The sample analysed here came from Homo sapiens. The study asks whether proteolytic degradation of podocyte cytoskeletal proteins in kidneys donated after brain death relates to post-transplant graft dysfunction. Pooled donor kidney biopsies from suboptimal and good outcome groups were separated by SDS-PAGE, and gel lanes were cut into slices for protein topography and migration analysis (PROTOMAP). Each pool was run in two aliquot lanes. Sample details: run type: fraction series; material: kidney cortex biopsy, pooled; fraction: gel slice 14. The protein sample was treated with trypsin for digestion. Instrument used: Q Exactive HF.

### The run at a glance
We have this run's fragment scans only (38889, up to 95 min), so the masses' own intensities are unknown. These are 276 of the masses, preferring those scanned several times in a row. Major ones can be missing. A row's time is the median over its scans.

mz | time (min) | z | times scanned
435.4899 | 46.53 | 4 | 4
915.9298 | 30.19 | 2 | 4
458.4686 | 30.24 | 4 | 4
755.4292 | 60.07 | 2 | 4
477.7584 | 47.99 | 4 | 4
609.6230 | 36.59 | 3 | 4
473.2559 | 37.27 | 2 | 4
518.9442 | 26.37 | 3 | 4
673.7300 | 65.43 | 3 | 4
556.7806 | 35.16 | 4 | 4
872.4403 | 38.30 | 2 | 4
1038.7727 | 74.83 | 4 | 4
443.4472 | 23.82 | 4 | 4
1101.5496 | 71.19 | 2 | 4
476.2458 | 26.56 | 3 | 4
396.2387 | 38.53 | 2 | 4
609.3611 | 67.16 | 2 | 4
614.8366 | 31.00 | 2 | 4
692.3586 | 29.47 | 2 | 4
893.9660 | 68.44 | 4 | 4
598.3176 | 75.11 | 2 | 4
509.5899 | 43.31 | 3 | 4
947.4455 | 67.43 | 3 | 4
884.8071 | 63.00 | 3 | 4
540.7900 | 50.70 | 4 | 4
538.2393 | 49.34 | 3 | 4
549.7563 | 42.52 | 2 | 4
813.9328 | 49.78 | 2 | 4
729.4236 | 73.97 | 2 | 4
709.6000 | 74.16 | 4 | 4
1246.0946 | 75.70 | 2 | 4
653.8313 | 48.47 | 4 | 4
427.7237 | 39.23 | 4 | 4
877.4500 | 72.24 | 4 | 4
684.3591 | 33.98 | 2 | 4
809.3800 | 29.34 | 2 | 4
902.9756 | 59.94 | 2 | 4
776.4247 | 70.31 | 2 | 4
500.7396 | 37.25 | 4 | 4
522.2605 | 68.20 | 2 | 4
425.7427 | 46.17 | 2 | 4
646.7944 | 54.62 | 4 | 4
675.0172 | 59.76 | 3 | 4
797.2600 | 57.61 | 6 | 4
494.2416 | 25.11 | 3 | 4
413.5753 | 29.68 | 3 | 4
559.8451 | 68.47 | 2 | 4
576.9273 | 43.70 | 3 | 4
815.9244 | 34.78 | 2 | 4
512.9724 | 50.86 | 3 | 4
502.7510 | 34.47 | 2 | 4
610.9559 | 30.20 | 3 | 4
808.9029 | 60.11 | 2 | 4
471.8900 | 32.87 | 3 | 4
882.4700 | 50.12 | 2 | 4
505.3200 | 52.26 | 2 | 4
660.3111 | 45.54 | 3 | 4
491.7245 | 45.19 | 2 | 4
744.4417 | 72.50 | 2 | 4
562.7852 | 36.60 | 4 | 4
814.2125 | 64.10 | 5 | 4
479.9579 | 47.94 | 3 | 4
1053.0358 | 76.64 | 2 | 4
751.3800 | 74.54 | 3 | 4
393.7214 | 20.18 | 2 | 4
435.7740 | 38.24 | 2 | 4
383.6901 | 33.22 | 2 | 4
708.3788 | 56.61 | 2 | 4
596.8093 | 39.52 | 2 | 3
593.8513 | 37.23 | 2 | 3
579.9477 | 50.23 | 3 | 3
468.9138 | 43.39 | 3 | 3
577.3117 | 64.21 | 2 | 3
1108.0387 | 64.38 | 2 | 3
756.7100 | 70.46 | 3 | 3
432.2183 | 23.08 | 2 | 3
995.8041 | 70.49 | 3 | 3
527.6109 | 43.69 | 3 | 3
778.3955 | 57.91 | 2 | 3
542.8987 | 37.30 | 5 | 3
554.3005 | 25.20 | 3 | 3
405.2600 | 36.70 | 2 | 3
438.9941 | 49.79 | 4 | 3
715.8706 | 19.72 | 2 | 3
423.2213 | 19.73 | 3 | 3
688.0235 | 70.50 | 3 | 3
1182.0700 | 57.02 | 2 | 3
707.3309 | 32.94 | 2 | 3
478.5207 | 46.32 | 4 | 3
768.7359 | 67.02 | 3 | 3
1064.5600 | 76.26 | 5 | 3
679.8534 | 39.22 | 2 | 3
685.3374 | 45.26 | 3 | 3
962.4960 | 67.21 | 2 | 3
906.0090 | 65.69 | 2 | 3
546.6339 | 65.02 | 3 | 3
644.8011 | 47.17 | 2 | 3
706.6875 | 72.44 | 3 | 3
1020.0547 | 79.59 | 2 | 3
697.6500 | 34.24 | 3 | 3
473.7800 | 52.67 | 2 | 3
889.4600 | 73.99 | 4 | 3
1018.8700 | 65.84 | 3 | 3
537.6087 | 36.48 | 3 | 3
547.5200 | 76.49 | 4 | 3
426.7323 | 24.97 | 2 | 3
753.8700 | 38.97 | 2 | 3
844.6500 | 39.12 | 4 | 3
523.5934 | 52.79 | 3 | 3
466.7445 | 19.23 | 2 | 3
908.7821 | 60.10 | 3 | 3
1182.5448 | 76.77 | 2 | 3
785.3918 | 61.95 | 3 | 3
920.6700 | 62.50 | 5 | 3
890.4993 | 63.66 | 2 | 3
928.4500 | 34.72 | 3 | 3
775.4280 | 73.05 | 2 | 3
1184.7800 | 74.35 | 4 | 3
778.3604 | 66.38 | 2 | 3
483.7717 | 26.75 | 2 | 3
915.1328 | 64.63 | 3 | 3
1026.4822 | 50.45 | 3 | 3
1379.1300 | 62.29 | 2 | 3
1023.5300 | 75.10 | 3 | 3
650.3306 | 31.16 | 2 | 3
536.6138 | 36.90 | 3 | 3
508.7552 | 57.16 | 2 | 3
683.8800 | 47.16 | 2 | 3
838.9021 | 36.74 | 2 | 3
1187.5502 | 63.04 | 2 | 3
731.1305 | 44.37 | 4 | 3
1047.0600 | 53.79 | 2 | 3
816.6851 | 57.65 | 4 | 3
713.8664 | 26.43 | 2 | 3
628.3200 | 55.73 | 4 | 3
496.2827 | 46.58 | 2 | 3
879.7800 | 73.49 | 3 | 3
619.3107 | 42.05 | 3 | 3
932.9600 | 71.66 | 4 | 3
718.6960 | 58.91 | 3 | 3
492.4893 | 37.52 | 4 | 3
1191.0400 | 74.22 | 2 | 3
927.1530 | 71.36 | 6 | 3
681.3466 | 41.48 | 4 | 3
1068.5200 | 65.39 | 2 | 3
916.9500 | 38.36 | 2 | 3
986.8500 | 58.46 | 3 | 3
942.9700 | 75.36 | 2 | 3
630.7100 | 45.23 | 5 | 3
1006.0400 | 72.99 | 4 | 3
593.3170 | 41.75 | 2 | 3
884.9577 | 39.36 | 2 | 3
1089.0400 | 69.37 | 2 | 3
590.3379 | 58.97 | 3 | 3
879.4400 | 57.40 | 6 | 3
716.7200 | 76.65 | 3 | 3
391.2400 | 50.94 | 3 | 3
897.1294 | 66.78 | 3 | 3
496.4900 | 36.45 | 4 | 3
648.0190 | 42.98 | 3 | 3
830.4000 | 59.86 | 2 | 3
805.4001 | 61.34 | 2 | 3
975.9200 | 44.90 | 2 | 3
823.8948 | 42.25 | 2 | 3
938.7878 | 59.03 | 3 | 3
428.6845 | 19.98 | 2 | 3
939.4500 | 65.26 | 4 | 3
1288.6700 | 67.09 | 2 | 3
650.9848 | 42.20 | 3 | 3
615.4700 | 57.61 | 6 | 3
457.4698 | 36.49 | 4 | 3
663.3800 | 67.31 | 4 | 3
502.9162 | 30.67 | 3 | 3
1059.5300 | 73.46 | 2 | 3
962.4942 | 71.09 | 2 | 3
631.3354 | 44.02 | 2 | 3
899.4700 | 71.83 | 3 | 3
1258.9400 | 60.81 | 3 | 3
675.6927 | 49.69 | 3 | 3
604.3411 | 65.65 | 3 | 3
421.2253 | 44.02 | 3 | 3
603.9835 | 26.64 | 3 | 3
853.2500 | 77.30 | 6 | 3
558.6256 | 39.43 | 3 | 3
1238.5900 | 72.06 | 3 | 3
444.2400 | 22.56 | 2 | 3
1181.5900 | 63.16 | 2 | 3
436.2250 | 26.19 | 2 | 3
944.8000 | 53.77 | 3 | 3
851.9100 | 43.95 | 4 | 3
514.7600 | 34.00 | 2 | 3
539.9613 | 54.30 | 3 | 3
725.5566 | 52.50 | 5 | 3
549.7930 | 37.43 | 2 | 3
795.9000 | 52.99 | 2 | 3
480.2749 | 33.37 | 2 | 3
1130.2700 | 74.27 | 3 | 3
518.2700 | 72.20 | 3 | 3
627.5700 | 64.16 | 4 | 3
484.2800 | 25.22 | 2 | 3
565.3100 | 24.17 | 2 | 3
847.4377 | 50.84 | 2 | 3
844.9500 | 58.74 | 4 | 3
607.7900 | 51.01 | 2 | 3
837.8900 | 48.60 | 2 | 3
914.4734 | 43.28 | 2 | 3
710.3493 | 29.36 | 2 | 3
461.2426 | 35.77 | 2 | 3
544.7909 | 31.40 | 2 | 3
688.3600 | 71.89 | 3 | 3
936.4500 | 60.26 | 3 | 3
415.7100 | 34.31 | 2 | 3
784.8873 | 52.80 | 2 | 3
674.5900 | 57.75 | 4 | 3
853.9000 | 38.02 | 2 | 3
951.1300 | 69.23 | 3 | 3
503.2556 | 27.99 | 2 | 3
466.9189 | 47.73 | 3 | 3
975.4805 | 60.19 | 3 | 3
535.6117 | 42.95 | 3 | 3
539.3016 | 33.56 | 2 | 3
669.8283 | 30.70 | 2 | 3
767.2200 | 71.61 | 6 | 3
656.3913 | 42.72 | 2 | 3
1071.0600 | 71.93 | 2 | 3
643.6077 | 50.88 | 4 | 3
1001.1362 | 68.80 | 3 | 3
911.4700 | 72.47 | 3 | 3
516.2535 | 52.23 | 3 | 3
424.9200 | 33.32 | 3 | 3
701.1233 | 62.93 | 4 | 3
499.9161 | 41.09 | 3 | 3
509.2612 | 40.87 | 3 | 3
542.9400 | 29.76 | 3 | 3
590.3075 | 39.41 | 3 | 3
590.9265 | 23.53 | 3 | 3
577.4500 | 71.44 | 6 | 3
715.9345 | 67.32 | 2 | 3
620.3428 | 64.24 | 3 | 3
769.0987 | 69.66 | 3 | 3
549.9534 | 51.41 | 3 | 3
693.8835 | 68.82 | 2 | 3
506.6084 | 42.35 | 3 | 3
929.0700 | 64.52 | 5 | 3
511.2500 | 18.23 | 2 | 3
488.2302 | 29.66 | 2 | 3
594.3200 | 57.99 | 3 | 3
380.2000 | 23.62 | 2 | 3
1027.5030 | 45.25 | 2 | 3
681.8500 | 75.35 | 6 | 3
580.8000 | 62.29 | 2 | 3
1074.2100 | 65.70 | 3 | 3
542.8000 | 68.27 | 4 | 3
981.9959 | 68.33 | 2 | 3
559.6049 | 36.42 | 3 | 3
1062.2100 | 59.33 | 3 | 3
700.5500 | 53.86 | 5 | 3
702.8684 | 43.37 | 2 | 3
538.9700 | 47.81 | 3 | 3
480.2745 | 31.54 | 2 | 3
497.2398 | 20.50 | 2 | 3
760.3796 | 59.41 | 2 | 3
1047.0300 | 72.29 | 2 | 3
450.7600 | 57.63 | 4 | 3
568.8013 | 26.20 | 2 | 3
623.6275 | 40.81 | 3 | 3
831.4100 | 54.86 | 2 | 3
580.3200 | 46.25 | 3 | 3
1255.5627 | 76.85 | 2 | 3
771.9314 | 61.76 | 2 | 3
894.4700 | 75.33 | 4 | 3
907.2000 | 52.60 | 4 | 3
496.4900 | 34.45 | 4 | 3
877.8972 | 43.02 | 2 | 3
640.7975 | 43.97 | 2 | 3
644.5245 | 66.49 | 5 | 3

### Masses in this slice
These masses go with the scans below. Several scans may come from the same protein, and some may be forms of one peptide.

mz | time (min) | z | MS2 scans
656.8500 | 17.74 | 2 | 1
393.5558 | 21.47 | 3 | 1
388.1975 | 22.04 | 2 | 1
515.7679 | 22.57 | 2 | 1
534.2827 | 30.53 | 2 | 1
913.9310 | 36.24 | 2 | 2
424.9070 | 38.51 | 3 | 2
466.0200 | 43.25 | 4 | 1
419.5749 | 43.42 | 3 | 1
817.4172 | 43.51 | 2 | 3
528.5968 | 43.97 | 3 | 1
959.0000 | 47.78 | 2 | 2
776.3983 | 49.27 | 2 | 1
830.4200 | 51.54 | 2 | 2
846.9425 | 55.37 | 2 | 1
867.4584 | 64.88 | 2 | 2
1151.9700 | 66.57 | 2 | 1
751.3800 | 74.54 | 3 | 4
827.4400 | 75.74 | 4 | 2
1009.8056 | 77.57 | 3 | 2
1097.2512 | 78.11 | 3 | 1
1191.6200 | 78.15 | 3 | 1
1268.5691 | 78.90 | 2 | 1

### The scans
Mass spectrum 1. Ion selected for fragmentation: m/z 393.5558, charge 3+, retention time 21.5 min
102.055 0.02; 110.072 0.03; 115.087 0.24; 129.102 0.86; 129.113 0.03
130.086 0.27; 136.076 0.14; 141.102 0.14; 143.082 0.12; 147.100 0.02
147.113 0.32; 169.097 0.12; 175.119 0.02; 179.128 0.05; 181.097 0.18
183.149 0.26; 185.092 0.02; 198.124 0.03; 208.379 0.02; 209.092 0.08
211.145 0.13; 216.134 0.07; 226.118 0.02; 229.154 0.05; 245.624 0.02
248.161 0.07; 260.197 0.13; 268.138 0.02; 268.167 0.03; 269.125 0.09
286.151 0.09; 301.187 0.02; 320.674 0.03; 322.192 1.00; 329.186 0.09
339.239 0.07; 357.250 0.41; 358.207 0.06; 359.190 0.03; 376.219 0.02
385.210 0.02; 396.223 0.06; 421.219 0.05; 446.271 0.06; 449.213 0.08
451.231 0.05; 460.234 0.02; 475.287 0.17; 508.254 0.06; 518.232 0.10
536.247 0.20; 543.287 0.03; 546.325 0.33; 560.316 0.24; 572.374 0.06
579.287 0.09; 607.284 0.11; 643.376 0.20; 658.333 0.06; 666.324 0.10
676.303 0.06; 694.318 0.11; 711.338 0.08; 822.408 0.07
Fragment matches: 147.113 -> y1 +K, 260.197 -> y2 +L, 357.250 -> y3 +P, 179.128 -> y3^2, 572.374 -> y5 +SK, 286.151 -> b2 +ER, 449.213 -> b3 +Y, 536.247 -> b4 +S, 607.284 -> b5 +A, 694.318 -> b6 +S, 822.408 -> b7 +K, 460.234 -> b8^2 +P, 129.102 -> y1-H2O, 130.086 -> y1-NH3, 339.239 -> y3-H2O, 268.138 -> b2-H2O, 269.125 -> b2-NH3, 518.232 -> b4-H2O, 676.303 -> b6-H2O, 451.231 -> b8-H2O^2, 102.055 -> a1, 421.219 -> a3, 508.254 -> a4, 579.287 -> a5, 666.324 -> a6, 129.113 -> imm R, 136.076 -> imm Y
Leading candidate: ERYSASKPLK
Est. probability: 99%

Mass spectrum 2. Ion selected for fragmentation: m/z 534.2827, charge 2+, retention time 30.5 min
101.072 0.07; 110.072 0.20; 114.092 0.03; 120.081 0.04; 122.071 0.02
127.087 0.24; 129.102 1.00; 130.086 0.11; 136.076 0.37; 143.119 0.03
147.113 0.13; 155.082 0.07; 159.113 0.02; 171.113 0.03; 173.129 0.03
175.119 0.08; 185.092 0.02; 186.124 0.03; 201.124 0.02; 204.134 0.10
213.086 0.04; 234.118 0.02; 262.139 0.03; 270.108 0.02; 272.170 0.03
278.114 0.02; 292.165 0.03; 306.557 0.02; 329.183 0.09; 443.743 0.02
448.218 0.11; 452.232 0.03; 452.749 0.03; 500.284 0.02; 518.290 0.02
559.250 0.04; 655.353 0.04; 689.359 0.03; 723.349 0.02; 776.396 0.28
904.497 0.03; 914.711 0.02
Fragment matches: 147.113 -> y1 +K, 262.139 -> y2 +D, 448.218 -> y3 +W, 689.359 -> y5 +LQ, 776.396 -> y6 +S, 904.497 -> y7 +K, 452.749 -> y7^2, 292.165 -> b2 +YK, 129.102 -> y1-H2O, 130.086 -> y1-NH3, 559.250 -> y4-NH3, 443.743 -> y7-H2O^2, 329.183 -> internal SLQ, 101.072 -> imm Q, 136.076 -> imm Y
Leading candidate: YKSLQWDK
Est. probability: 90%

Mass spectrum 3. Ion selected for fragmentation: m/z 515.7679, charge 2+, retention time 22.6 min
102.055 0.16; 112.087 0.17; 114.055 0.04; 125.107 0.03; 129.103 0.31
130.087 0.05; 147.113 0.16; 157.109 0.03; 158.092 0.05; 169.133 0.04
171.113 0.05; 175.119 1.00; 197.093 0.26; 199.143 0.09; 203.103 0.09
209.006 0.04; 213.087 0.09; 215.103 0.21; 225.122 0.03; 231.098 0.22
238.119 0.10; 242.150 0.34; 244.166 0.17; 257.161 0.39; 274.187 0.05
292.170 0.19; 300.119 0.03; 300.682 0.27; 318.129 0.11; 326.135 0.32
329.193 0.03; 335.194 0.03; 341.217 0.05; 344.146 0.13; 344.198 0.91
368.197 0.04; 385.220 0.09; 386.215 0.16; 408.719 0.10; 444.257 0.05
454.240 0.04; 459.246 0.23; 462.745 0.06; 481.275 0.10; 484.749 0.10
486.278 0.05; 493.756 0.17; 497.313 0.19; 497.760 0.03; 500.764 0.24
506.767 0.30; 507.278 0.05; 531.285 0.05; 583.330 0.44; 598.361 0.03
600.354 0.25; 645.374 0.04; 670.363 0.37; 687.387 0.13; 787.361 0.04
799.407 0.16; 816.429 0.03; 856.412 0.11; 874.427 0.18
Fragment matches: 175.119 -> y1 +R, 600.354 -> y5, 300.682 -> y5^2, 687.387 -> y6 +S, 344.198 -> y6^2, 816.429 -> y7 +E, 408.719 -> y7^2, 459.246 -> y8^2 +T, 114.055 -> b1 +(ac)-A, 215.103 -> b2 +T, 344.146 -> b3 +E, 856.412 -> b8, 157.109 -> y1-H2O, 158.092 -> y1-NH3, 486.278 -> y4-NH3, 583.330 -> y5-NH3, 292.170 -> y5-NH3^2, 670.363 -> y6-NH3, 335.194 -> y6-H2O^2, 799.407 -> y7-NH3, 197.093 -> b2-H2O, 326.135 -> b3-H2O, 506.767 -> prec-H2O^2, 203.103 -> internal TE-CO, 213.087 -> internal TE-H2O, 231.098 -> internal TE, 300.119 -> internal TES-H2O, 318.129 -> internal TES, 329.193 -> internal ATR, 102.055 -> imm E, 112.087 -> imm R-NH3
Leading candidate: (ac)-ATESPATRR
Est. probability: 99%

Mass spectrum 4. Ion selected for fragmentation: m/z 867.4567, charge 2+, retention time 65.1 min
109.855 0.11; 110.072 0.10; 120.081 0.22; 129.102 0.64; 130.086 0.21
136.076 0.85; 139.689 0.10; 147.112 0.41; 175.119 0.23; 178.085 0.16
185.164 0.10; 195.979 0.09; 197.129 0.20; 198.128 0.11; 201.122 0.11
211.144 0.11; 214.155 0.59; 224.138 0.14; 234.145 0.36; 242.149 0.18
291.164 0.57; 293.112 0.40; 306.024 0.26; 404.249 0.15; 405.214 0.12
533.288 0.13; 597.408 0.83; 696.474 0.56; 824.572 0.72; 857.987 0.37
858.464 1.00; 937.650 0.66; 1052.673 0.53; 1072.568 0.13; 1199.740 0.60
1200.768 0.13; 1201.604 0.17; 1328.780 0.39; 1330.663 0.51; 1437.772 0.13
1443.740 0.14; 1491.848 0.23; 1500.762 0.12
Fragment matches: 147.112 -> y1 +K, 234.145 -> y2 +S, 291.164 -> y3 +G, 404.249 -> y4 +L, 533.288 -> y5 +E, 1072.568 -> b8, 1201.604 -> b9 +E, 1330.663 -> b10 +E, 1443.740 -> b11 +L, 1500.762 -> b12 +G, 129.102 -> y1-H2O, 130.086 -> y1-NH3, 178.085 -> a1, 136.076 -> imm Y
Leading candidate: (ac)-YNQLLRIEEELGSK
Est. probability: 35%
Other possibilities: anything else (confidence 65%)

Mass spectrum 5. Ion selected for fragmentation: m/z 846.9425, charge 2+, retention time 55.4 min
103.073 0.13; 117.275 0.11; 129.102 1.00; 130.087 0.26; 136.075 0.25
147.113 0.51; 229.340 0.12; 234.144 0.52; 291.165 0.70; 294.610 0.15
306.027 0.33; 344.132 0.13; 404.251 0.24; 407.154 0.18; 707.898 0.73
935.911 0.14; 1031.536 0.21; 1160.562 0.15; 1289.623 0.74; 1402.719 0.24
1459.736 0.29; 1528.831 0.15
Fragment matches: 147.113 -> y1 +K, 234.144 -> y2 +S, 291.165 -> y3 +G, 404.251 -> y4 +L, 707.898 -> y12^2, 407.154 -> b3 +YN(deam)Q, 1031.536 -> b8, 1289.623 -> b10 +EE, 1402.719 -> b11 +L, 1459.736 -> b12 +G, 129.102 -> y1-H2O, 130.087 -> y1-NH3, 136.075 -> imm Y
Leading candidate: YN(deam)QLLRIEEELGSK
Est. probability: 98%

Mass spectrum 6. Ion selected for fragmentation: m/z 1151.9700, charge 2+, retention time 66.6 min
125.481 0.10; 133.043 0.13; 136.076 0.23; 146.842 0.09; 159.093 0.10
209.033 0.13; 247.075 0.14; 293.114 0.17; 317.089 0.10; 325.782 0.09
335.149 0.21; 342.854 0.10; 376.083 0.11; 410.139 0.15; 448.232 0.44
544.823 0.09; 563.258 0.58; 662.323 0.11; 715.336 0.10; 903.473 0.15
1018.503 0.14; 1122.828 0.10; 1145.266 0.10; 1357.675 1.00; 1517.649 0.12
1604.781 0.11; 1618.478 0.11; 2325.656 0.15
Fragment matches: 335.149 -> y2 +C(cam)R, 448.232 -> y3 +I, 563.258 -> y4 +D, 662.323 -> y5 +V, 903.473 -> y7 +QL, 1018.503 -> y8 +D, 1357.675 -> y11 +PEL, 247.075 -> b2 +DM, 410.139 -> b3 +Y, 293.114 -> internal YE, 133.043 -> imm C(cam), 136.076 -> imm Y
Leading candidate: DMYEC(cam)SC(cam)PELDQLVDIC(cam)R
Est. probability: 90%

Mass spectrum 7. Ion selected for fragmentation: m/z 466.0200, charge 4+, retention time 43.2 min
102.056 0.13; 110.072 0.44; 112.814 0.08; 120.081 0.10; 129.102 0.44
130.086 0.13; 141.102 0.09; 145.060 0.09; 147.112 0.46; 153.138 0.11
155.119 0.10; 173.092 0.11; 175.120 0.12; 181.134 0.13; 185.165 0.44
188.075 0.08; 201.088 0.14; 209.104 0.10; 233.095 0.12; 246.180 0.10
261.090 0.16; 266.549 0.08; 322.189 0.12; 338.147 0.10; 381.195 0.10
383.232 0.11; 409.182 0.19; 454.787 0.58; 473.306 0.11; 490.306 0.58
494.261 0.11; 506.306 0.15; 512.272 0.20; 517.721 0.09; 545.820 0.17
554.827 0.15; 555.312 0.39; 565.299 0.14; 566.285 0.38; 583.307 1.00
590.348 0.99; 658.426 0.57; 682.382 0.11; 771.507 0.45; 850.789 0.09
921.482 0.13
Fragment matches: 147.112 -> y1 +K, 246.180 -> y2 +V, 473.306 -> y4 +LN, 658.426 -> y6 +GK, 771.507 -> y7 +L, 454.787 -> y8^2 +H, 490.306 -> y9^2 +A, 554.827 -> y10^2 +E, 590.348 -> y11^2 +A, 155.119 -> b1 +(+26)-K, 383.232 -> b3 +LD, 512.272 -> b4 +E, 583.307 -> b5 +A, 682.382 -> b6 +V, 129.102 -> y1-H2O, 130.086 -> y1-NH3, 545.820 -> y10-H2O^2, 494.261 -> b4-H2O, 565.299 -> b5-H2O, 566.285 -> b5-NH3, 555.312 -> a5, 173.092 -> internal EA-CO, 201.088 -> internal EA, 209.104 -> internal AH, 322.189 -> internal AHL, 338.147 -> internal EAH, 409.182 -> internal AEAH, 102.056 -> imm E, 110.072 -> imm H
Leading candidate: (+26)-KLDEAVAEAHLGKLNVK
Est. probability: 90%

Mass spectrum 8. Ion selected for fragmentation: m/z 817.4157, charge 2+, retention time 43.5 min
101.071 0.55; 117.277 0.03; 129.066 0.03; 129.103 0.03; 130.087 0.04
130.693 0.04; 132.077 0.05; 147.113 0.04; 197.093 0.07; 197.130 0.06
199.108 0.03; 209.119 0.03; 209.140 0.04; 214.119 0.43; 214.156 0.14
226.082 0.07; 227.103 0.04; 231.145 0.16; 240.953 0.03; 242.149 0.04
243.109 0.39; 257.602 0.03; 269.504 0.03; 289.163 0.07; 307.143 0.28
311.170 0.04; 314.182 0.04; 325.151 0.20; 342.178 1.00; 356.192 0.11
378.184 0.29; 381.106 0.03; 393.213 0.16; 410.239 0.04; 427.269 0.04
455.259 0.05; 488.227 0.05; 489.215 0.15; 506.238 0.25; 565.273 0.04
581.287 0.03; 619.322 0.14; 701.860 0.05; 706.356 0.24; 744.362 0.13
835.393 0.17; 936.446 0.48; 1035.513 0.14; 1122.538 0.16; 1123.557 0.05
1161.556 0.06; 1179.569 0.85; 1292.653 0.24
Fragment matches: 147.113 -> y1 +K, 307.143 -> y2 +C(cam), 378.184 -> y3 +A, 506.238 -> y4 +Q, 619.322 -> y5 +L, 706.356 -> y6 +S, 835.393 -> y7 +E, 936.446 -> y8 +T, 1035.513 -> y9 +V, 1122.538 -> y10 +S, 1179.569 -> y11 +G, 1292.653 -> y12 +I, 214.119 -> b2 +VN, 342.178 -> b3 +Q, 455.259 -> b4 +I, 129.103 -> y1-H2O, 130.087 -> y1-NH3, 488.227 -> y4-H2O, 489.215 -> y4-NH3, 1161.556 -> y11-H2O, 581.287 -> y11-H2O^2, 701.860 -> y13-H2O^2, 197.093 -> b2-NH3, 325.151 -> b3-NH3, 314.182 -> a3, 427.269 -> a4, 214.156 -> internal QI-CO, 242.149 -> internal QI, 243.109 -> internal NQ, 356.192 -> internal NQI, 101.071 -> imm Q
Leading candidate: VNQIGSVTESLQAC(cam)K
Est. probability: 80%
Other possibilities: VNQIGSVTESIQAC(cam)K (confidence 20%)

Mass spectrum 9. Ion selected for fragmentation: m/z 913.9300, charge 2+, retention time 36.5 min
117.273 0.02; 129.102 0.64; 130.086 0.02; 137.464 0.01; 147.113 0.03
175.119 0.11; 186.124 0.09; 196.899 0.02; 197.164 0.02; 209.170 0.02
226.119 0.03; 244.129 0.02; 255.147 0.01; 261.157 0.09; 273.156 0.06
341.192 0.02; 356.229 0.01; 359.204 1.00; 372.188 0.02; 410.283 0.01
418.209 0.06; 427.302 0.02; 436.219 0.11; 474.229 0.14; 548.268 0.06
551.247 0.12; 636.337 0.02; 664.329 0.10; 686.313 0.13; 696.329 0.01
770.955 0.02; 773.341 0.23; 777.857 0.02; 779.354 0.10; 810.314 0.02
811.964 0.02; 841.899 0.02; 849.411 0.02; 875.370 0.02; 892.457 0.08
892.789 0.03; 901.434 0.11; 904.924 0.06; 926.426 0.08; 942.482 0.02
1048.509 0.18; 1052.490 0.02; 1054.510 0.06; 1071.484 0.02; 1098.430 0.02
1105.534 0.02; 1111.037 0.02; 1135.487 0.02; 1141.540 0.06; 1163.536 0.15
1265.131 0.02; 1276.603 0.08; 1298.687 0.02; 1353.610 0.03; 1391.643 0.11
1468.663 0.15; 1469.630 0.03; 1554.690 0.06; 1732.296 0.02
Fragment matches: 175.119 -> y1 +R, 359.204 -> y3 +PS, 474.229 -> y4 +D, 686.313 -> y6 +PD, 773.341 -> y7 +S, 901.434 -> y8 +K, 1048.509 -> y9 +F, 1163.536 -> y10 +D, 1276.603 -> y11 +L, 1391.643 -> y12 +D, 696.329 -> y12^2, 1554.690 -> y13 +Y, 777.857 -> y13^2, 841.899 -> y14^2 +K, 273.156 -> b3 +SGK, 436.219 -> b4 +Y, 551.247 -> b5 +D, 664.329 -> b6 +L, 779.354 -> b7 +D, 926.426 -> b8 +F, 1054.510 -> b9 +K, 1141.540 -> b10 +S, 1353.610 -> b12 +PD, 1468.663 -> b13 +D, 341.192 -> y3-H2O, 255.147 -> b3-H2O, 418.209 -> b4-H2O, 636.337 -> a6, 904.924 -> prec-H2O^2, 186.124 -> internal GK
Leading candidate: SGKYDLDFKSPDDPSR
Est. probability: 99%

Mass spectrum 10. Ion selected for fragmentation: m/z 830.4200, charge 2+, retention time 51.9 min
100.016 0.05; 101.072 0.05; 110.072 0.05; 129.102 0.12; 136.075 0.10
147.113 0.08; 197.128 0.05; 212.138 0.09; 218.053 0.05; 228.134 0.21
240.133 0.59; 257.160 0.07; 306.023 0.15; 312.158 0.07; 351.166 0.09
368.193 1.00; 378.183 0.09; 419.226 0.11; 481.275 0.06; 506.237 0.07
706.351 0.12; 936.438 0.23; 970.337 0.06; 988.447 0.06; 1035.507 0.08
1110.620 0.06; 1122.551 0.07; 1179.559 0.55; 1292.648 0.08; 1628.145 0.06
Fragment matches: 147.113 -> y1 +K, 378.183 -> y3 +AC(cam), 506.237 -> y4 +Q, 706.351 -> y6 +SI, 936.438 -> y8 +TE, 1035.507 -> y9 +V, 1122.551 -> y10 +S, 1179.559 -> y11 +G, 1292.648 -> y12 +I, 240.133 -> b2 +(+26)-VN, 368.193 -> b3 +Q, 481.275 -> b4 +I, 129.102 -> y1-H2O, 351.166 -> b3-NH3, 212.138 -> a2, 101.072 -> imm Q
Leading candidate: (+26)-VNQIGSVTESIQAC(cam)K
Est. probability: 40%
Other possibilities: (+26)-VNQIGSVTESLQAC(cam)K (confidence 40%); anything else (confidence 20%)

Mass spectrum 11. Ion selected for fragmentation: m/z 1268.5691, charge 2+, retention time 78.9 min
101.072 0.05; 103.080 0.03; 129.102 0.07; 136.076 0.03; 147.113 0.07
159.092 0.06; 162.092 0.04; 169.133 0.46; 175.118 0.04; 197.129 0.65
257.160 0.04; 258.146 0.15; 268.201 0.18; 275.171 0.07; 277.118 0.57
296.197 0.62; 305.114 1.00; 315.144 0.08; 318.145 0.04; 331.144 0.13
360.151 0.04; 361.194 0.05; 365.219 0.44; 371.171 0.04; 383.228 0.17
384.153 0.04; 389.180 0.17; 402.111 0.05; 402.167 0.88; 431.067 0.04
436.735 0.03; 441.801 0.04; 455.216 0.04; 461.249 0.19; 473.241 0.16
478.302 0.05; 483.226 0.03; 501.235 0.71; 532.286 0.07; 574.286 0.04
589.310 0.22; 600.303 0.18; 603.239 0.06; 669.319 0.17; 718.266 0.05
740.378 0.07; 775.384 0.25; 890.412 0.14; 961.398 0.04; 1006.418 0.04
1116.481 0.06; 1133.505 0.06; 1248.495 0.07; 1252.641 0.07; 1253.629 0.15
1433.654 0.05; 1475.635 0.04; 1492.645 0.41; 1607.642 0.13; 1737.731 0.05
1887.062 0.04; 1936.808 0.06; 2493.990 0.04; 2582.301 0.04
Fragment matches: 147.113 -> y1 +K, 275.171 -> y2 +Q, 461.249 -> y3 +W, 532.286 -> y4 +A, 589.310 -> y5 +G, 775.384 -> y6 +W, 890.412 -> y7 +D, 1133.505 -> y9 +QD, 1492.645 -> y12 +PFD, 1936.808 -> y16, 305.114 -> b2 +(+26)-DY, 402.167 -> b3 +P, 501.235 -> b4 +V, 600.303 -> b5 +V, 129.102 -> y1-H2O, 257.160 -> y2-H2O, 258.146 -> y2-NH3, 1116.481 -> y9-NH3, 1475.635 -> y12-NH3, 384.153 -> b3-H2O, 483.226 -> b4-H2O, 669.319 -> b6-H2O, 277.118 -> a2, 473.241 -> a4, 169.133 -> internal PV-CO, 197.129 -> internal PV, 296.197 -> internal PVV, 315.144 -> internal WQ, 383.228 -> internal PVVS, 455.216 -> internal IEDP, 603.239 -> internal PFDQD, 718.266 -> internal PFDQDD, 101.072 -> imm Q, 136.076 -> imm Y, 159.092 -> imm W
Leading candidate: (+26)-DYPVVSIEDPFDQDDWGAWQK
Est. probability: 90%

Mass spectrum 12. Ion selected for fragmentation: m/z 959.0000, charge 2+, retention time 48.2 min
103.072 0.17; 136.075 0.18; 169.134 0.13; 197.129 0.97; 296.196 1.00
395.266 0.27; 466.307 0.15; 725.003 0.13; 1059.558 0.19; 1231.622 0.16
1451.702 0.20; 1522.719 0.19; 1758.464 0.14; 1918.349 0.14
Fragment matches: 1059.558 -> y10, 1231.622 -> y12 +GD, 1451.702 -> y14 +GY, 1522.719 -> y15 +A, 197.129 -> b2 +(+26)-VA, 296.196 -> b3 +V, 395.266 -> b4 +V, 466.307 -> b5 +A, 169.134 -> a2, 136.075 -> imm Y
Leading candidate: (+26)-VAVVAGYGDVGKGC(cam)AQALR
Est. probability: 40%
Other possibilities: anything else (confidence 60%)

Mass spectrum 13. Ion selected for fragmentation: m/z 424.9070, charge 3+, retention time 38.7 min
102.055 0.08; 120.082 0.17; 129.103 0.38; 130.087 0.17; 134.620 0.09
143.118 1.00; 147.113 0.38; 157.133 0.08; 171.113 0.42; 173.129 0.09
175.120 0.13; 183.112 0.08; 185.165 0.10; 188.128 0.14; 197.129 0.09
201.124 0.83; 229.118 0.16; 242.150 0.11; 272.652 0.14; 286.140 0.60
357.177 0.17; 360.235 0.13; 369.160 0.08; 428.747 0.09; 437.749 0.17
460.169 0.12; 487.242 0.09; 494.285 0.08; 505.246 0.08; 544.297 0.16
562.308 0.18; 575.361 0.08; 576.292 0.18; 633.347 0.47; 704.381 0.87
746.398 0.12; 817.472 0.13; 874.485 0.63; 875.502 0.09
Fragment matches: 147.113 -> y1 +K, 360.235 -> y3 +GR, 562.308 -> y4 +W(ox), 633.347 -> y5 +A, 704.381 -> y6 +A, 817.472 -> y7 +L, 874.485 -> y8 +G, 437.749 -> y8^2, 494.285 -> y9^2 +I, 171.113 -> b2 +VA, 286.140 -> b3 +D, 129.103 -> y1-H2O, 130.087 -> y1-NH3, 544.297 -> y4-H2O, 143.118 -> a2, 201.124 -> internal DI-CO, 229.118 -> internal DI, 242.150 -> internal GLA, 357.177 -> internal ADIG, 487.242 -> internal AW(ox)GR
Leading candidate: VADIGLAAW(ox)GRK
Est. probability: 90%

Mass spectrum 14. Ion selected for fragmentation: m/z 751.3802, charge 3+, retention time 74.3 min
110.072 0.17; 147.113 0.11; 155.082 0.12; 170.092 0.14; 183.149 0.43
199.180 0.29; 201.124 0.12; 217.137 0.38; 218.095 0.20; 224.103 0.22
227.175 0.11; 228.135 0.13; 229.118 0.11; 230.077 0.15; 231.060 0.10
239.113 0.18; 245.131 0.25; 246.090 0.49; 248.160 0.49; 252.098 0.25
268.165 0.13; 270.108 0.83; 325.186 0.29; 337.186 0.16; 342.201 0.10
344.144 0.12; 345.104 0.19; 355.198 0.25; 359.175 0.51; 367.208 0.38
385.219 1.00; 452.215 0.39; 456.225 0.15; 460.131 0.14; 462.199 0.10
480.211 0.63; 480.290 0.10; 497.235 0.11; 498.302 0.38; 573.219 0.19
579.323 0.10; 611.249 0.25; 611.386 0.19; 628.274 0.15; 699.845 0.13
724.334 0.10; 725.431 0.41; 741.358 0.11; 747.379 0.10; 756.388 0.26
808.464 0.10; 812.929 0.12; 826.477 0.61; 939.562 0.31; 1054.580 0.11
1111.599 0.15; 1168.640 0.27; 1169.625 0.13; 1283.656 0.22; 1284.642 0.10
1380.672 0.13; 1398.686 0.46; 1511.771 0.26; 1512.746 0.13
Fragment matches: 147.113 -> y1 +K, 248.160 -> y2 +T, 385.219 -> y3 +H, 498.302 -> y4 +I, 611.386 -> y5 +L, 725.431 -> y6 +N, 826.477 -> y7 +T, 939.562 -> y8 +L, 1054.580 -> y9 +D, 1111.599 -> y10 +G, 1168.640 -> y11 +G, 1283.656 -> y12 +D, 1398.686 -> y13 +D, 699.845 -> y13^2, 1511.771 -> y14 +L, 756.388 -> y14^2, 812.929 -> y15^2 +I, 270.108 -> b3 +DGP, 497.235 -> b5 +LN, 628.274 -> b6 +M, 741.358 -> b7 +I, 367.208 -> y3-H2O, 480.290 -> y4-H2O, 808.464 -> y7-H2O, 1380.672 -> y13-H2O, 747.379 -> y14-H2O^2, 252.098 -> b3-H2O, 480.211 -> b5-NH3, 611.249 -> b6-NH3, 724.334 -> b7-NH3, 155.082 -> internal GP, 199.180 -> internal IL-CO, 201.124 -> internal LD-CO, 217.137 -> internal MI-CO, 218.095 -> internal NM-CO, 227.175 -> internal IL, 228.135 -> internal LN, 229.118 -> internal LD, 230.077 -> internal DGG, 231.060 -> internal DD, 239.113 -> internal HT, 245.131 -> internal MI, 246.090 -> internal NM, 268.165 -> internal GPL, 325.186 -> internal PLN, 342.201 -> internal ILD, 344.144 -> internal LDD, 345.104 -> internal DDGG, 359.175 -> internal LNM, 456.225 -> internal PLNM, 110.072 -> imm H
Leading candidate: DGPLNMILDDGGDLTNLIHTK
Est. probability: 99%

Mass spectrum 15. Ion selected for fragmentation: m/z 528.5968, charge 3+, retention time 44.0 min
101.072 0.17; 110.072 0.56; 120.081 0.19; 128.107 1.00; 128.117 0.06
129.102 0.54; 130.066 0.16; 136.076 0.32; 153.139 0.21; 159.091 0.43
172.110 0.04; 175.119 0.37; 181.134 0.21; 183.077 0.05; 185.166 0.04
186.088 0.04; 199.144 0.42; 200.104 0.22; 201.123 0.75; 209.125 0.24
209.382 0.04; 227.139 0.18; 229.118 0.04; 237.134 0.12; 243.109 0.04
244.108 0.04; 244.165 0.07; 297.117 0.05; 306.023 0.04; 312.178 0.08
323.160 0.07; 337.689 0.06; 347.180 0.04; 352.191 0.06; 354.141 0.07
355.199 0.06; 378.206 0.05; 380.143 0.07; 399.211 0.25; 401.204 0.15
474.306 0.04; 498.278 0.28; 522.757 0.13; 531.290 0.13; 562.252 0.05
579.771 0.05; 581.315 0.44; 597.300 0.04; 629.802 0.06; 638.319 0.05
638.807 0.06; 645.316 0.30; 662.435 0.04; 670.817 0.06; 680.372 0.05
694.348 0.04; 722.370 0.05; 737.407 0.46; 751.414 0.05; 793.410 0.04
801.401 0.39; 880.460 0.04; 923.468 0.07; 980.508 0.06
Fragment matches: 175.119 -> y1 +R, 312.178 -> y2 +H, 399.211 -> y3 +S, 498.278 -> y4 +V, 645.316 -> y5 +M(ox), 323.160 -> y5^2, 801.401 -> y7 +GV, 401.204 -> y7^2, 522.757 -> y9^2 +GW, 579.771 -> y10^2 +N, 227.139 -> b2 +(ac)-LA, 355.199 -> b3 +Q, 597.300 -> b6 +ANG, 581.315 -> y5-CH4SO, 737.407 -> y7-CH4SO, 980.508 -> y9-CH4SO, 670.817 -> y12-NH3^2, 209.125 -> b2-H2O, 128.107 -> a1, 199.144 -> a2, 172.110 -> internal AQ-CO, 186.088 -> internal AN, 200.104 -> internal AQ, 243.109 -> internal ANG, 244.108 -> internal GW, 101.072 -> imm Q, 110.072 -> imm H, 159.091 -> imm W
Leading candidate: (ac)-LAQANGWGVM(ox)VSHR
Est. probability: 85%
Other possibilities: anything else (confidence 15%)

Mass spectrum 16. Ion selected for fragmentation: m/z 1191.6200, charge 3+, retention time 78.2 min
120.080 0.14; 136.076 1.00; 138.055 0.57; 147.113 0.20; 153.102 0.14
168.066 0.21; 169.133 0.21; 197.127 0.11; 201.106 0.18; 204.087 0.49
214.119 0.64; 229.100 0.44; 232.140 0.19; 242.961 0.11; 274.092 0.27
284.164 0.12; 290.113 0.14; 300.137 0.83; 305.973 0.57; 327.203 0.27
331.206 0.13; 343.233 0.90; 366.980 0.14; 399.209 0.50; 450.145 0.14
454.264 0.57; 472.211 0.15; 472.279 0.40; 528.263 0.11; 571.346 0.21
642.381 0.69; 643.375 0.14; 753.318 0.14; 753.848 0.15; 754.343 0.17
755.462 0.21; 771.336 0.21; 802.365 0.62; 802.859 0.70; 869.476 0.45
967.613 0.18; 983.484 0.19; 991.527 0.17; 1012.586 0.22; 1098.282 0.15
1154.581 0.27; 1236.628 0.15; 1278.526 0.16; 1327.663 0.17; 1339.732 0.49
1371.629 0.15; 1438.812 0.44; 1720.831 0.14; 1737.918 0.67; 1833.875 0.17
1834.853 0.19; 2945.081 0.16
Fragment matches: 147.113 -> y1 +K, 343.233 -> y3 +PV, 472.279 -> y4 +E, 571.346 -> y5 +V, 642.381 -> y6 +A, 755.462 -> y7 +I, 967.613 -> y9 +VL, 1339.732 -> y12 +EQD, 1438.812 -> y13 +V, 1737.918 -> y16 +PMA, 869.476 -> y16^2, 214.119 -> b2 +VN, 327.203 -> b3 +I, 991.527 -> b9, 1154.581 -> b10 +Y, 1371.629 -> b12 +C(cam)G, 1720.831 -> b15 +YSV, 1833.875 -> b16 +L, 454.264 -> y4-H2O, 802.365 -> b14-H2O^2, 802.859 -> b14-NH3^2, 169.133 -> internal PV-CO, 197.127 -> internal PV, 201.106 -> internal PM-CO, 229.100 -> internal PM, 300.137 -> internal PMA, 399.209 -> internal PMAV, 136.076 -> imm Y
Leading candidate: VNIIGEHIDYC(cam)GYSVLPMAVEQDVLIAVEPVK isolated at M+2
Est. probability: 99%

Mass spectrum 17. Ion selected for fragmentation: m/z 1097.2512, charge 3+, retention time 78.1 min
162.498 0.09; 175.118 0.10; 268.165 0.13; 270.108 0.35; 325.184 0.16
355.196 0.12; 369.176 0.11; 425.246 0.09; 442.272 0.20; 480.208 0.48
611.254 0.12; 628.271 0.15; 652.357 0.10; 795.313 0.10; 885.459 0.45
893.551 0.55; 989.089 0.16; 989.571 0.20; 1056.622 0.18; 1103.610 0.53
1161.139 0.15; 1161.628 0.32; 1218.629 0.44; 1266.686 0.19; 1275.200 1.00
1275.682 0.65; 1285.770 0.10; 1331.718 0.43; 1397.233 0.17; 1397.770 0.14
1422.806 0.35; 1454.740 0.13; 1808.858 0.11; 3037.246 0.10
Against scan 14, this peptide measures about 1037.61 Da heavier. Shared peaks include scan 14's b3 and b6. Shifted by that mass, divided by the ion's charge: scan 14's y2 to 1285.770 (y11 here), y3 to 1422.806 (y12 here), y13^2 to 1218.629 (y22^2 here), y14^2 to 1275.200 (y23^2 here), y15^2 to 1331.718 (y24^2 here).
Fragment matches: 175.118 -> y1 +R, 442.272 -> y4 +PGI, 893.551 -> y8, 1056.622 -> y9 +Y, 1285.770 -> y11 +TK, 1422.806 -> y12 +H, 989.089 -> y17^2, 1103.610 -> y20^2 +GGD, 1161.139 -> y21^2 +D, 1218.629 -> y22^2 +D, 1275.200 -> y23^2 +L, 1331.718 -> y24^2 +I, 1397.233 -> y25^2 +M, 270.108 -> b3 +DGP, 628.271 -> b6 +LNM, 425.246 -> y4-NH3, 1266.686 -> y23-NH3^2, 480.208 -> b5-NH3, 611.254 -> b6-NH3, 268.165 -> internal GPL, 325.184 -> internal PLN
Leading candidate: DGPLNMILDDGGDLTNLIHTKYPQLLPGIR
Est. probability: 90%

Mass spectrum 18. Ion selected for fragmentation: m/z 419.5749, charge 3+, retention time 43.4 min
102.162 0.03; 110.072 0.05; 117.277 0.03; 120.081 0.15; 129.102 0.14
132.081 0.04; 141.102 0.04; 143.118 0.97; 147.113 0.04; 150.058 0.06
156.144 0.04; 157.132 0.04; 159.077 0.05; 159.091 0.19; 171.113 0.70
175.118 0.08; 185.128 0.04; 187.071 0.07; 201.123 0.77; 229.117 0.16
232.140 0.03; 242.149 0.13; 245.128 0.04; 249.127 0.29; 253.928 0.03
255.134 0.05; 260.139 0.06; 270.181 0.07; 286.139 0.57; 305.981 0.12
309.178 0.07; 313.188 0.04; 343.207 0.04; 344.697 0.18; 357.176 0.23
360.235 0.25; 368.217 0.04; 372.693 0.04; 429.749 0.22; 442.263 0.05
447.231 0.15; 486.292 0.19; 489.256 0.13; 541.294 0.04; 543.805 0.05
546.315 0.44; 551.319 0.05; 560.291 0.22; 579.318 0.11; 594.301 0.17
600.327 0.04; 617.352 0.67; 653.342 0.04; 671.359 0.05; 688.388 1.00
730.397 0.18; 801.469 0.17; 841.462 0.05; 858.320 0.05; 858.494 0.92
Relative to scan 13, the neutral mass is about 16.00 Da lighter. Recurring here: that scan's b2, b3, y1 and y3. Moved by the same mass: that scan's y4 to 546.315, y5 to 617.352, y6 to 688.388, y7 to 801.469, y8 to 858.494.
Fragment matches: 147.113 -> y1 +K, 360.235 -> y3 +GR, 546.315 -> y4 +W, 617.352 -> y5 +A, 309.178 -> y5^2, 688.388 -> y6 +A, 344.697 -> y6^2, 801.469 -> y7 +L, 858.494 -> y8 +G, 429.749 -> y8^2, 486.292 -> y9^2 +I, 543.805 -> y10^2 +D, 579.318 -> y11^2 +A, 171.113 -> b2 +VA, 286.139 -> b3 +D, 129.102 -> y1-H2O, 343.207 -> y3-NH3, 600.327 -> y5-NH3, 671.359 -> y6-NH3, 841.462 -> y8-NH3, 551.319 -> b6-H2O, 143.118 -> a2, 157.132 -> internal LA-CO, 159.077 -> internal AD-CO, 185.128 -> internal LA, 187.071 -> internal AD, 201.123 -> internal DI-CO, 229.117 -> internal DI, 242.149 -> internal GLA, 313.188 -> internal GLAA, 357.176 -> internal ADIG, 159.091 -> imm W
Leading candidate: VADIGLAAWGRK
Est. probability: 99%

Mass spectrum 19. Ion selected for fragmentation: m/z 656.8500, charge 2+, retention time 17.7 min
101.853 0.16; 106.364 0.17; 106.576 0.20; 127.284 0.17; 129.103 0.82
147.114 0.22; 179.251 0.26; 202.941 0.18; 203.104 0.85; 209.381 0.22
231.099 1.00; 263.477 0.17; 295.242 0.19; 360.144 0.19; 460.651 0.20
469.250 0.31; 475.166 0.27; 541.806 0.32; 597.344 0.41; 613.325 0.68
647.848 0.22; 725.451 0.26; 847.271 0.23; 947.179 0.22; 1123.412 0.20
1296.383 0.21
Fragment matches: 147.114 -> y1 +K, 469.250 -> y4 +GHQ, 597.344 -> y5 +K, 725.451 -> y6 +K, 541.806 -> y9^2 +EDL, 231.099 -> b2 +TE, 360.144 -> b3 +E, 475.166 -> b4 +D, 129.103 -> y1-H2O, 203.104 -> a2, 647.848 -> prec-H2O^2
Leading candidate: TEEDLKKGHQK
Est. probability: 99%

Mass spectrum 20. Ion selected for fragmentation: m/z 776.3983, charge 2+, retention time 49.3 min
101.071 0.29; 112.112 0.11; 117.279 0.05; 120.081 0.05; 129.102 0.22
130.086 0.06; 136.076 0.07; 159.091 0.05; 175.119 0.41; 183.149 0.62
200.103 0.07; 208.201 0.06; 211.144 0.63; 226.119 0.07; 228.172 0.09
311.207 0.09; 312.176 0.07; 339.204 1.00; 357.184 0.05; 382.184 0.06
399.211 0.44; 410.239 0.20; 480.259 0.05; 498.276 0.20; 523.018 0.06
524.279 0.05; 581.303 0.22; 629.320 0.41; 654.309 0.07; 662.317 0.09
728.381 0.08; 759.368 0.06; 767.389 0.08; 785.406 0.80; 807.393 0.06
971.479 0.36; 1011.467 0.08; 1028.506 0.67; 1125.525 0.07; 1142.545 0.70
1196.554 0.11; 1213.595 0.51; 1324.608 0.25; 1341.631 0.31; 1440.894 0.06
Relative to scan 15, the neutral mass is about 31.99 Da lighter. Shared peaks include scan 15's y1, y2, y3 and y4.
Fragment matches: 175.119 -> y1 +R, 312.176 -> y2 +H, 399.211 -> y3 +S, 498.276 -> y4 +V, 629.320 -> y5 +M, 728.381 -> y6 +V, 785.406 -> y7 +G, 971.479 -> y8 +W, 1028.506 -> y9 +G, 1142.545 -> y10 +N, 1213.595 -> y11 +A, 1341.631 -> y12 +Q, 211.144 -> b2 +(+26)-LA, 339.204 -> b3 +Q, 410.239 -> b4 +A, 524.279 -> b5 +N, 581.303 -> b6 +G, 767.389 -> b7 +W, 382.184 -> y3-NH3, 480.259 -> y4-H2O, 1011.467 -> y9-NH3, 1125.525 -> y10-NH3, 1196.554 -> y11-NH3, 1324.608 -> y12-NH3, 662.317 -> y12-H2O^2, 807.393 -> b8-NH3, 112.112 -> a1, 183.149 -> a2, 311.207 -> a3, 200.103 -> internal AQ, 101.071 -> imm Q, 159.091 -> imm W
Leading candidate: (+26)-LAQANGWGVMVSHR
Est. probability: 90%

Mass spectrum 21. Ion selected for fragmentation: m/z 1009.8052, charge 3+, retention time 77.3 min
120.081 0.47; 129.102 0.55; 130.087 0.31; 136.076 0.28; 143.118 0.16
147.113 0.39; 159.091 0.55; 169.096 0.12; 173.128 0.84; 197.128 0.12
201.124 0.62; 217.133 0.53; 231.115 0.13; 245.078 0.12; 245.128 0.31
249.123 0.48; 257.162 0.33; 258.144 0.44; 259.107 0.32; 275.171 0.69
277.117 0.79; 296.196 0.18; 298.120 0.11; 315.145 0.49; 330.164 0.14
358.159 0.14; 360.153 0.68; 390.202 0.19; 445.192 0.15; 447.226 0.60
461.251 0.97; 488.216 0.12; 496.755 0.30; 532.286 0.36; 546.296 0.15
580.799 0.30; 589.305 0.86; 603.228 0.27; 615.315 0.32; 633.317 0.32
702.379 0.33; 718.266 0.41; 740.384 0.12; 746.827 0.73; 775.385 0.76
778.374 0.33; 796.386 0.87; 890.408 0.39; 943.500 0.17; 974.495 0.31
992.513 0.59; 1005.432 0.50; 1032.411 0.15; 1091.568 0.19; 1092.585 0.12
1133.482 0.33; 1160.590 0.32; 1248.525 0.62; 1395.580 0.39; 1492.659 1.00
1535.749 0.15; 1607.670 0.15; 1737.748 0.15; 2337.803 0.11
Compared with scan 11, the neutral mass is about 491.27 Da heavier. Shared peaks include scan 11's y2, y3, y4, y5, y6, y7, y9 and y12. Moved by the same mass: that scan's b2 to 796.386 (b6 here), b4 to 992.513 (b8 here), b5 to 1091.568 (b9 here).
Fragment matches: 147.113 -> y1 +K, 275.171 -> y2 +Q, 461.251 -> y3 +W, 532.286 -> y4 +A, 589.305 -> y5 +G, 775.385 -> y6 +W, 890.408 -> y7 +D, 1005.432 -> y8 +D, 1133.482 -> y9 +Q, 1248.525 -> y10 +D, 1395.580 -> y11 +F, 1492.659 -> y12 +P, 746.827 -> y12^2, 1607.670 -> y13 +D, 277.117 -> b2 +(ac)-SF, 390.202 -> b3 +I, 633.317 -> b5 +KD, 796.386 -> b6 +Y, 447.226 -> b7^2 +P, 992.513 -> b8 +V, 496.755 -> b8^2, 1091.568 -> b9 +V, 546.296 -> b9^2, 1535.749 -> b13, 129.102 -> y1-H2O, 130.087 -> y1-NH3, 257.162 -> y2-H2O, 258.144 -> y2-NH3, 259.107 -> b2-H2O, 615.315 -> b5-H2O, 778.374 -> b6-H2O, 974.495 -> b8-H2O, 1160.590 -> b10-H2O, 580.799 -> b10-H2O^2, 249.123 -> a2, 173.128 -> internal SI-CO, 197.128 -> internal PV, 201.124 -> internal SI, 217.133 -> internal PF-CO, 245.078 -> internal ED, 245.128 -> internal PF, 296.196 -> internal PVV, 315.145 -> internal WQ, 330.164 -> internal SIE, 358.159 -> internal IED, 360.153 -> internal DPF, 445.192 -> internal SIED, 488.216 -> internal PFDQ, 718.266 -> internal PFDQDD, 120.081 -> imm F, 136.076 -> imm Y, 159.091 -> imm W
Leading candidate: (ac)-SFIKDYPVVSIEDPFDQDDWGAWQK
Est. probability: 90%

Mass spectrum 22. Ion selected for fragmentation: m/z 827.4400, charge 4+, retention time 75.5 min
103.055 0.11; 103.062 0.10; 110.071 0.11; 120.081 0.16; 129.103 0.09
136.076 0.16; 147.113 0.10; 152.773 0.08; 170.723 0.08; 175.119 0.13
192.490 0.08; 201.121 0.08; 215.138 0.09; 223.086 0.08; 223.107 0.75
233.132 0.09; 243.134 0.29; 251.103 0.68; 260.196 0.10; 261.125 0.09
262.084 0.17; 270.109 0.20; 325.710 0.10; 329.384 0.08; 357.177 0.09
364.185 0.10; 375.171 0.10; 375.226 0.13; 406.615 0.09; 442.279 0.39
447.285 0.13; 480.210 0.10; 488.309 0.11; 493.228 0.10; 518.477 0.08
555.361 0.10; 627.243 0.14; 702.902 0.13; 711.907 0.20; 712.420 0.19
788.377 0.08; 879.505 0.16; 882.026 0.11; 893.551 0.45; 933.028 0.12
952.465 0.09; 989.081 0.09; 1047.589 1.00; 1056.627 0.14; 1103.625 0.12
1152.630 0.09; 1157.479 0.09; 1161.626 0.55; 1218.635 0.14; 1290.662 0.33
Fragment matches: 175.119 -> y1 +R, 442.279 -> y4 +PGI, 555.361 -> y5 +L, 893.551 -> y8 +PQL, 447.285 -> y8^2, 1056.627 -> y9 +Y, 711.907 -> y12^2 +HTK, 882.026 -> y15^2 +NLI, 989.081 -> y17^2 +LT, 1103.625 -> y20^2 +GGD, 1218.635 -> y22^2 +DD, 270.109 -> b3 +DGP, 702.902 -> y12-H2O^2, 1152.630 -> y21-NH3^2, 480.210 -> b5-NH3, 627.243 -> b6-NH3, 375.171 -> internal LNM(ox), 110.071 -> imm H, 136.076 -> imm Y
Leading candidate: DGPLNM(ox)ILDDGGDLTNLIHTKYPQLLPGIR isolated at M+1
Est. probability: 80%
Other possibilities: DGPLN(deam)M(ox)ILDDGGDLTNLIHTKYPQLLPGIR (confidence 10%)

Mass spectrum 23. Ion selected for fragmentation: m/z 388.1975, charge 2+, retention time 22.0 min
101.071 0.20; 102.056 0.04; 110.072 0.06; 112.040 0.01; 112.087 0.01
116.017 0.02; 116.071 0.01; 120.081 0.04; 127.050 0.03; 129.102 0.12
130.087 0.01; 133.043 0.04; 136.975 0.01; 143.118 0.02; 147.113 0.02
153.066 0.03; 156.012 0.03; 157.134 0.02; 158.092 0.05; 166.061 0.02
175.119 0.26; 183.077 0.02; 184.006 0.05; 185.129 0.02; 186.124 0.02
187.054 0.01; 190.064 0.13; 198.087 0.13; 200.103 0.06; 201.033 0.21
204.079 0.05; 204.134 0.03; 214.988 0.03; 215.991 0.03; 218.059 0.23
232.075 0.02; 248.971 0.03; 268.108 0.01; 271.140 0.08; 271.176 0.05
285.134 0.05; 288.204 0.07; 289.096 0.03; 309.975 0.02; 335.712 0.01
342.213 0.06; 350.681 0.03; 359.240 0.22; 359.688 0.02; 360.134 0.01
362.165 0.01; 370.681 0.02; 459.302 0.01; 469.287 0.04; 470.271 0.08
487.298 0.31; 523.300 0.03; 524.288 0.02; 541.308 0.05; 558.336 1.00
Fragment matches: 175.119 -> y1 +R, 288.204 -> y2 +L, 359.240 -> y3 +A, 487.298 -> y4 +Q, 558.336 -> y5 +A, 359.688 -> y6^2 +C(cam), 218.059 -> b2 +GC(cam), 289.096 -> b3 +A, 158.092 -> y1-NH3, 271.176 -> y2-NH3, 342.213 -> y3-NH3, 469.287 -> y4-H2O, 470.271 -> y4-NH3, 541.308 -> y5-NH3, 190.064 -> a2, 157.134 -> internal AL-CO, 185.129 -> internal AL, 200.103 -> internal AQ, 204.079 -> internal C(cam)A-CO, 232.075 -> internal C(cam)A, 271.140 -> internal AQA, 360.134 -> internal C(cam)AQ, 101.071 -> imm Q, 112.087 -> imm R-NH3, 133.043 -> imm C(cam)
Leading candidate: GC(cam)AQALR
Est. probability: 99%

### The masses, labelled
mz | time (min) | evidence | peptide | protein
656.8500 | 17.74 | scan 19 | TEEDLKKGHQK | TSG101
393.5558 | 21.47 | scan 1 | ERYSASKPLK | AHCY
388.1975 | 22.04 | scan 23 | GC(cam)AQALR | AHCY
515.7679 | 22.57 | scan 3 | (ac)-ATESPATRR | GALK2
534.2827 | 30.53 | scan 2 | YKSLQWDK | GALK2
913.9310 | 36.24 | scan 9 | SGKYDLDFKSPDDPSR | ENO1
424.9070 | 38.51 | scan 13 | VADIGLAAW(ox)GRK | AHCY
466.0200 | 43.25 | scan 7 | (+26)-KLDEAVAEAHLGKLNVK | AHCY
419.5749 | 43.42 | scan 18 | VADIGLAAWGRK | AHCY
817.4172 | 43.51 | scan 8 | VNQIGSVTESLQAC(cam)K (I or L uncertain) | ENO1 (or a close relative)
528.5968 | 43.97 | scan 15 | (ac)-LAQANGWGVM(ox)VSHR | ENO1
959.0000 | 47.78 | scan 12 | (+26)-VAVVAGYGDVGKGC(cam)AQALR (only a guess) | AHCY, if the peptide is right
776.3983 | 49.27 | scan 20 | (+26)-LAQANGWGVMVSHR | ENO1
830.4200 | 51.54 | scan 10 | (+26)-VNQIGSVTESIQAC(cam)K (I or L uncertain) | ENO1 (or a close relative)
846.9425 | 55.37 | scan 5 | YN(deam)QLLRIEEELGSK | ENO1
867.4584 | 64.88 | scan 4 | (ac)-YNQLLRIEEELGSK (only a guess) | ENO1, if the peptide is right
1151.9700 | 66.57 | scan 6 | DMYEC(cam)SC(cam)PELDQLVDIC(cam)R | GALK2
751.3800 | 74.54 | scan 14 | DGPLNMILDDGGDLTNLIHTK | AHCY
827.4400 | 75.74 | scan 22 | DGPLNM(ox)ILDDGGDLTNLIHTKYPQLLPGIR isolated at M+1 (uncertain) | AHCY
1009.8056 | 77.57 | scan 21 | (ac)-SFIKDYPVVSIEDPFDQDDWGAWQK | ENO1
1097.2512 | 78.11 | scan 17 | DGPLNMILDDGGDLTNLIHTKYPQLLPGIR | AHCY
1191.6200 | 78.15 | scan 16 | VNIIGEHIDYC(cam)GYSVLPMAVEQDVLIAVEPVK isolated at M+2 | GALK2
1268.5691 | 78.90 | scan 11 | (+26)-DYPVVSIEDPFDQDDWGAWQK | ENO1

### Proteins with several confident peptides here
- Scans 1, 7, 13, 14, 17, 18, 22 and 23: 6 peptides of Adenosylhomocysteinase (AHCY, P23526). These scans cover residues 9-20, 37-46, 122-151, 227-233 and 389-405 of its 432 residues. Scan 12 may belong here too.
- Scans 2, 3, 6 and 16: 4 peptides of N-acetylgalactosamine kinase (GALK2, Q01415). These scans cover residues 2-10, 44-75, 257-264 and 373-390 of its 458 residues.
- Scans 5, 8, 9, 10, 11, 15, 20 and 21: 7 peptides of Alpha-enolase (ENO1, P06733). These scans cover residues 254-269, 282-306, 344-372 and 407-420 of its 434 residues. 2 of the peptides could also come from a close relative. Scan 4 may belong here too.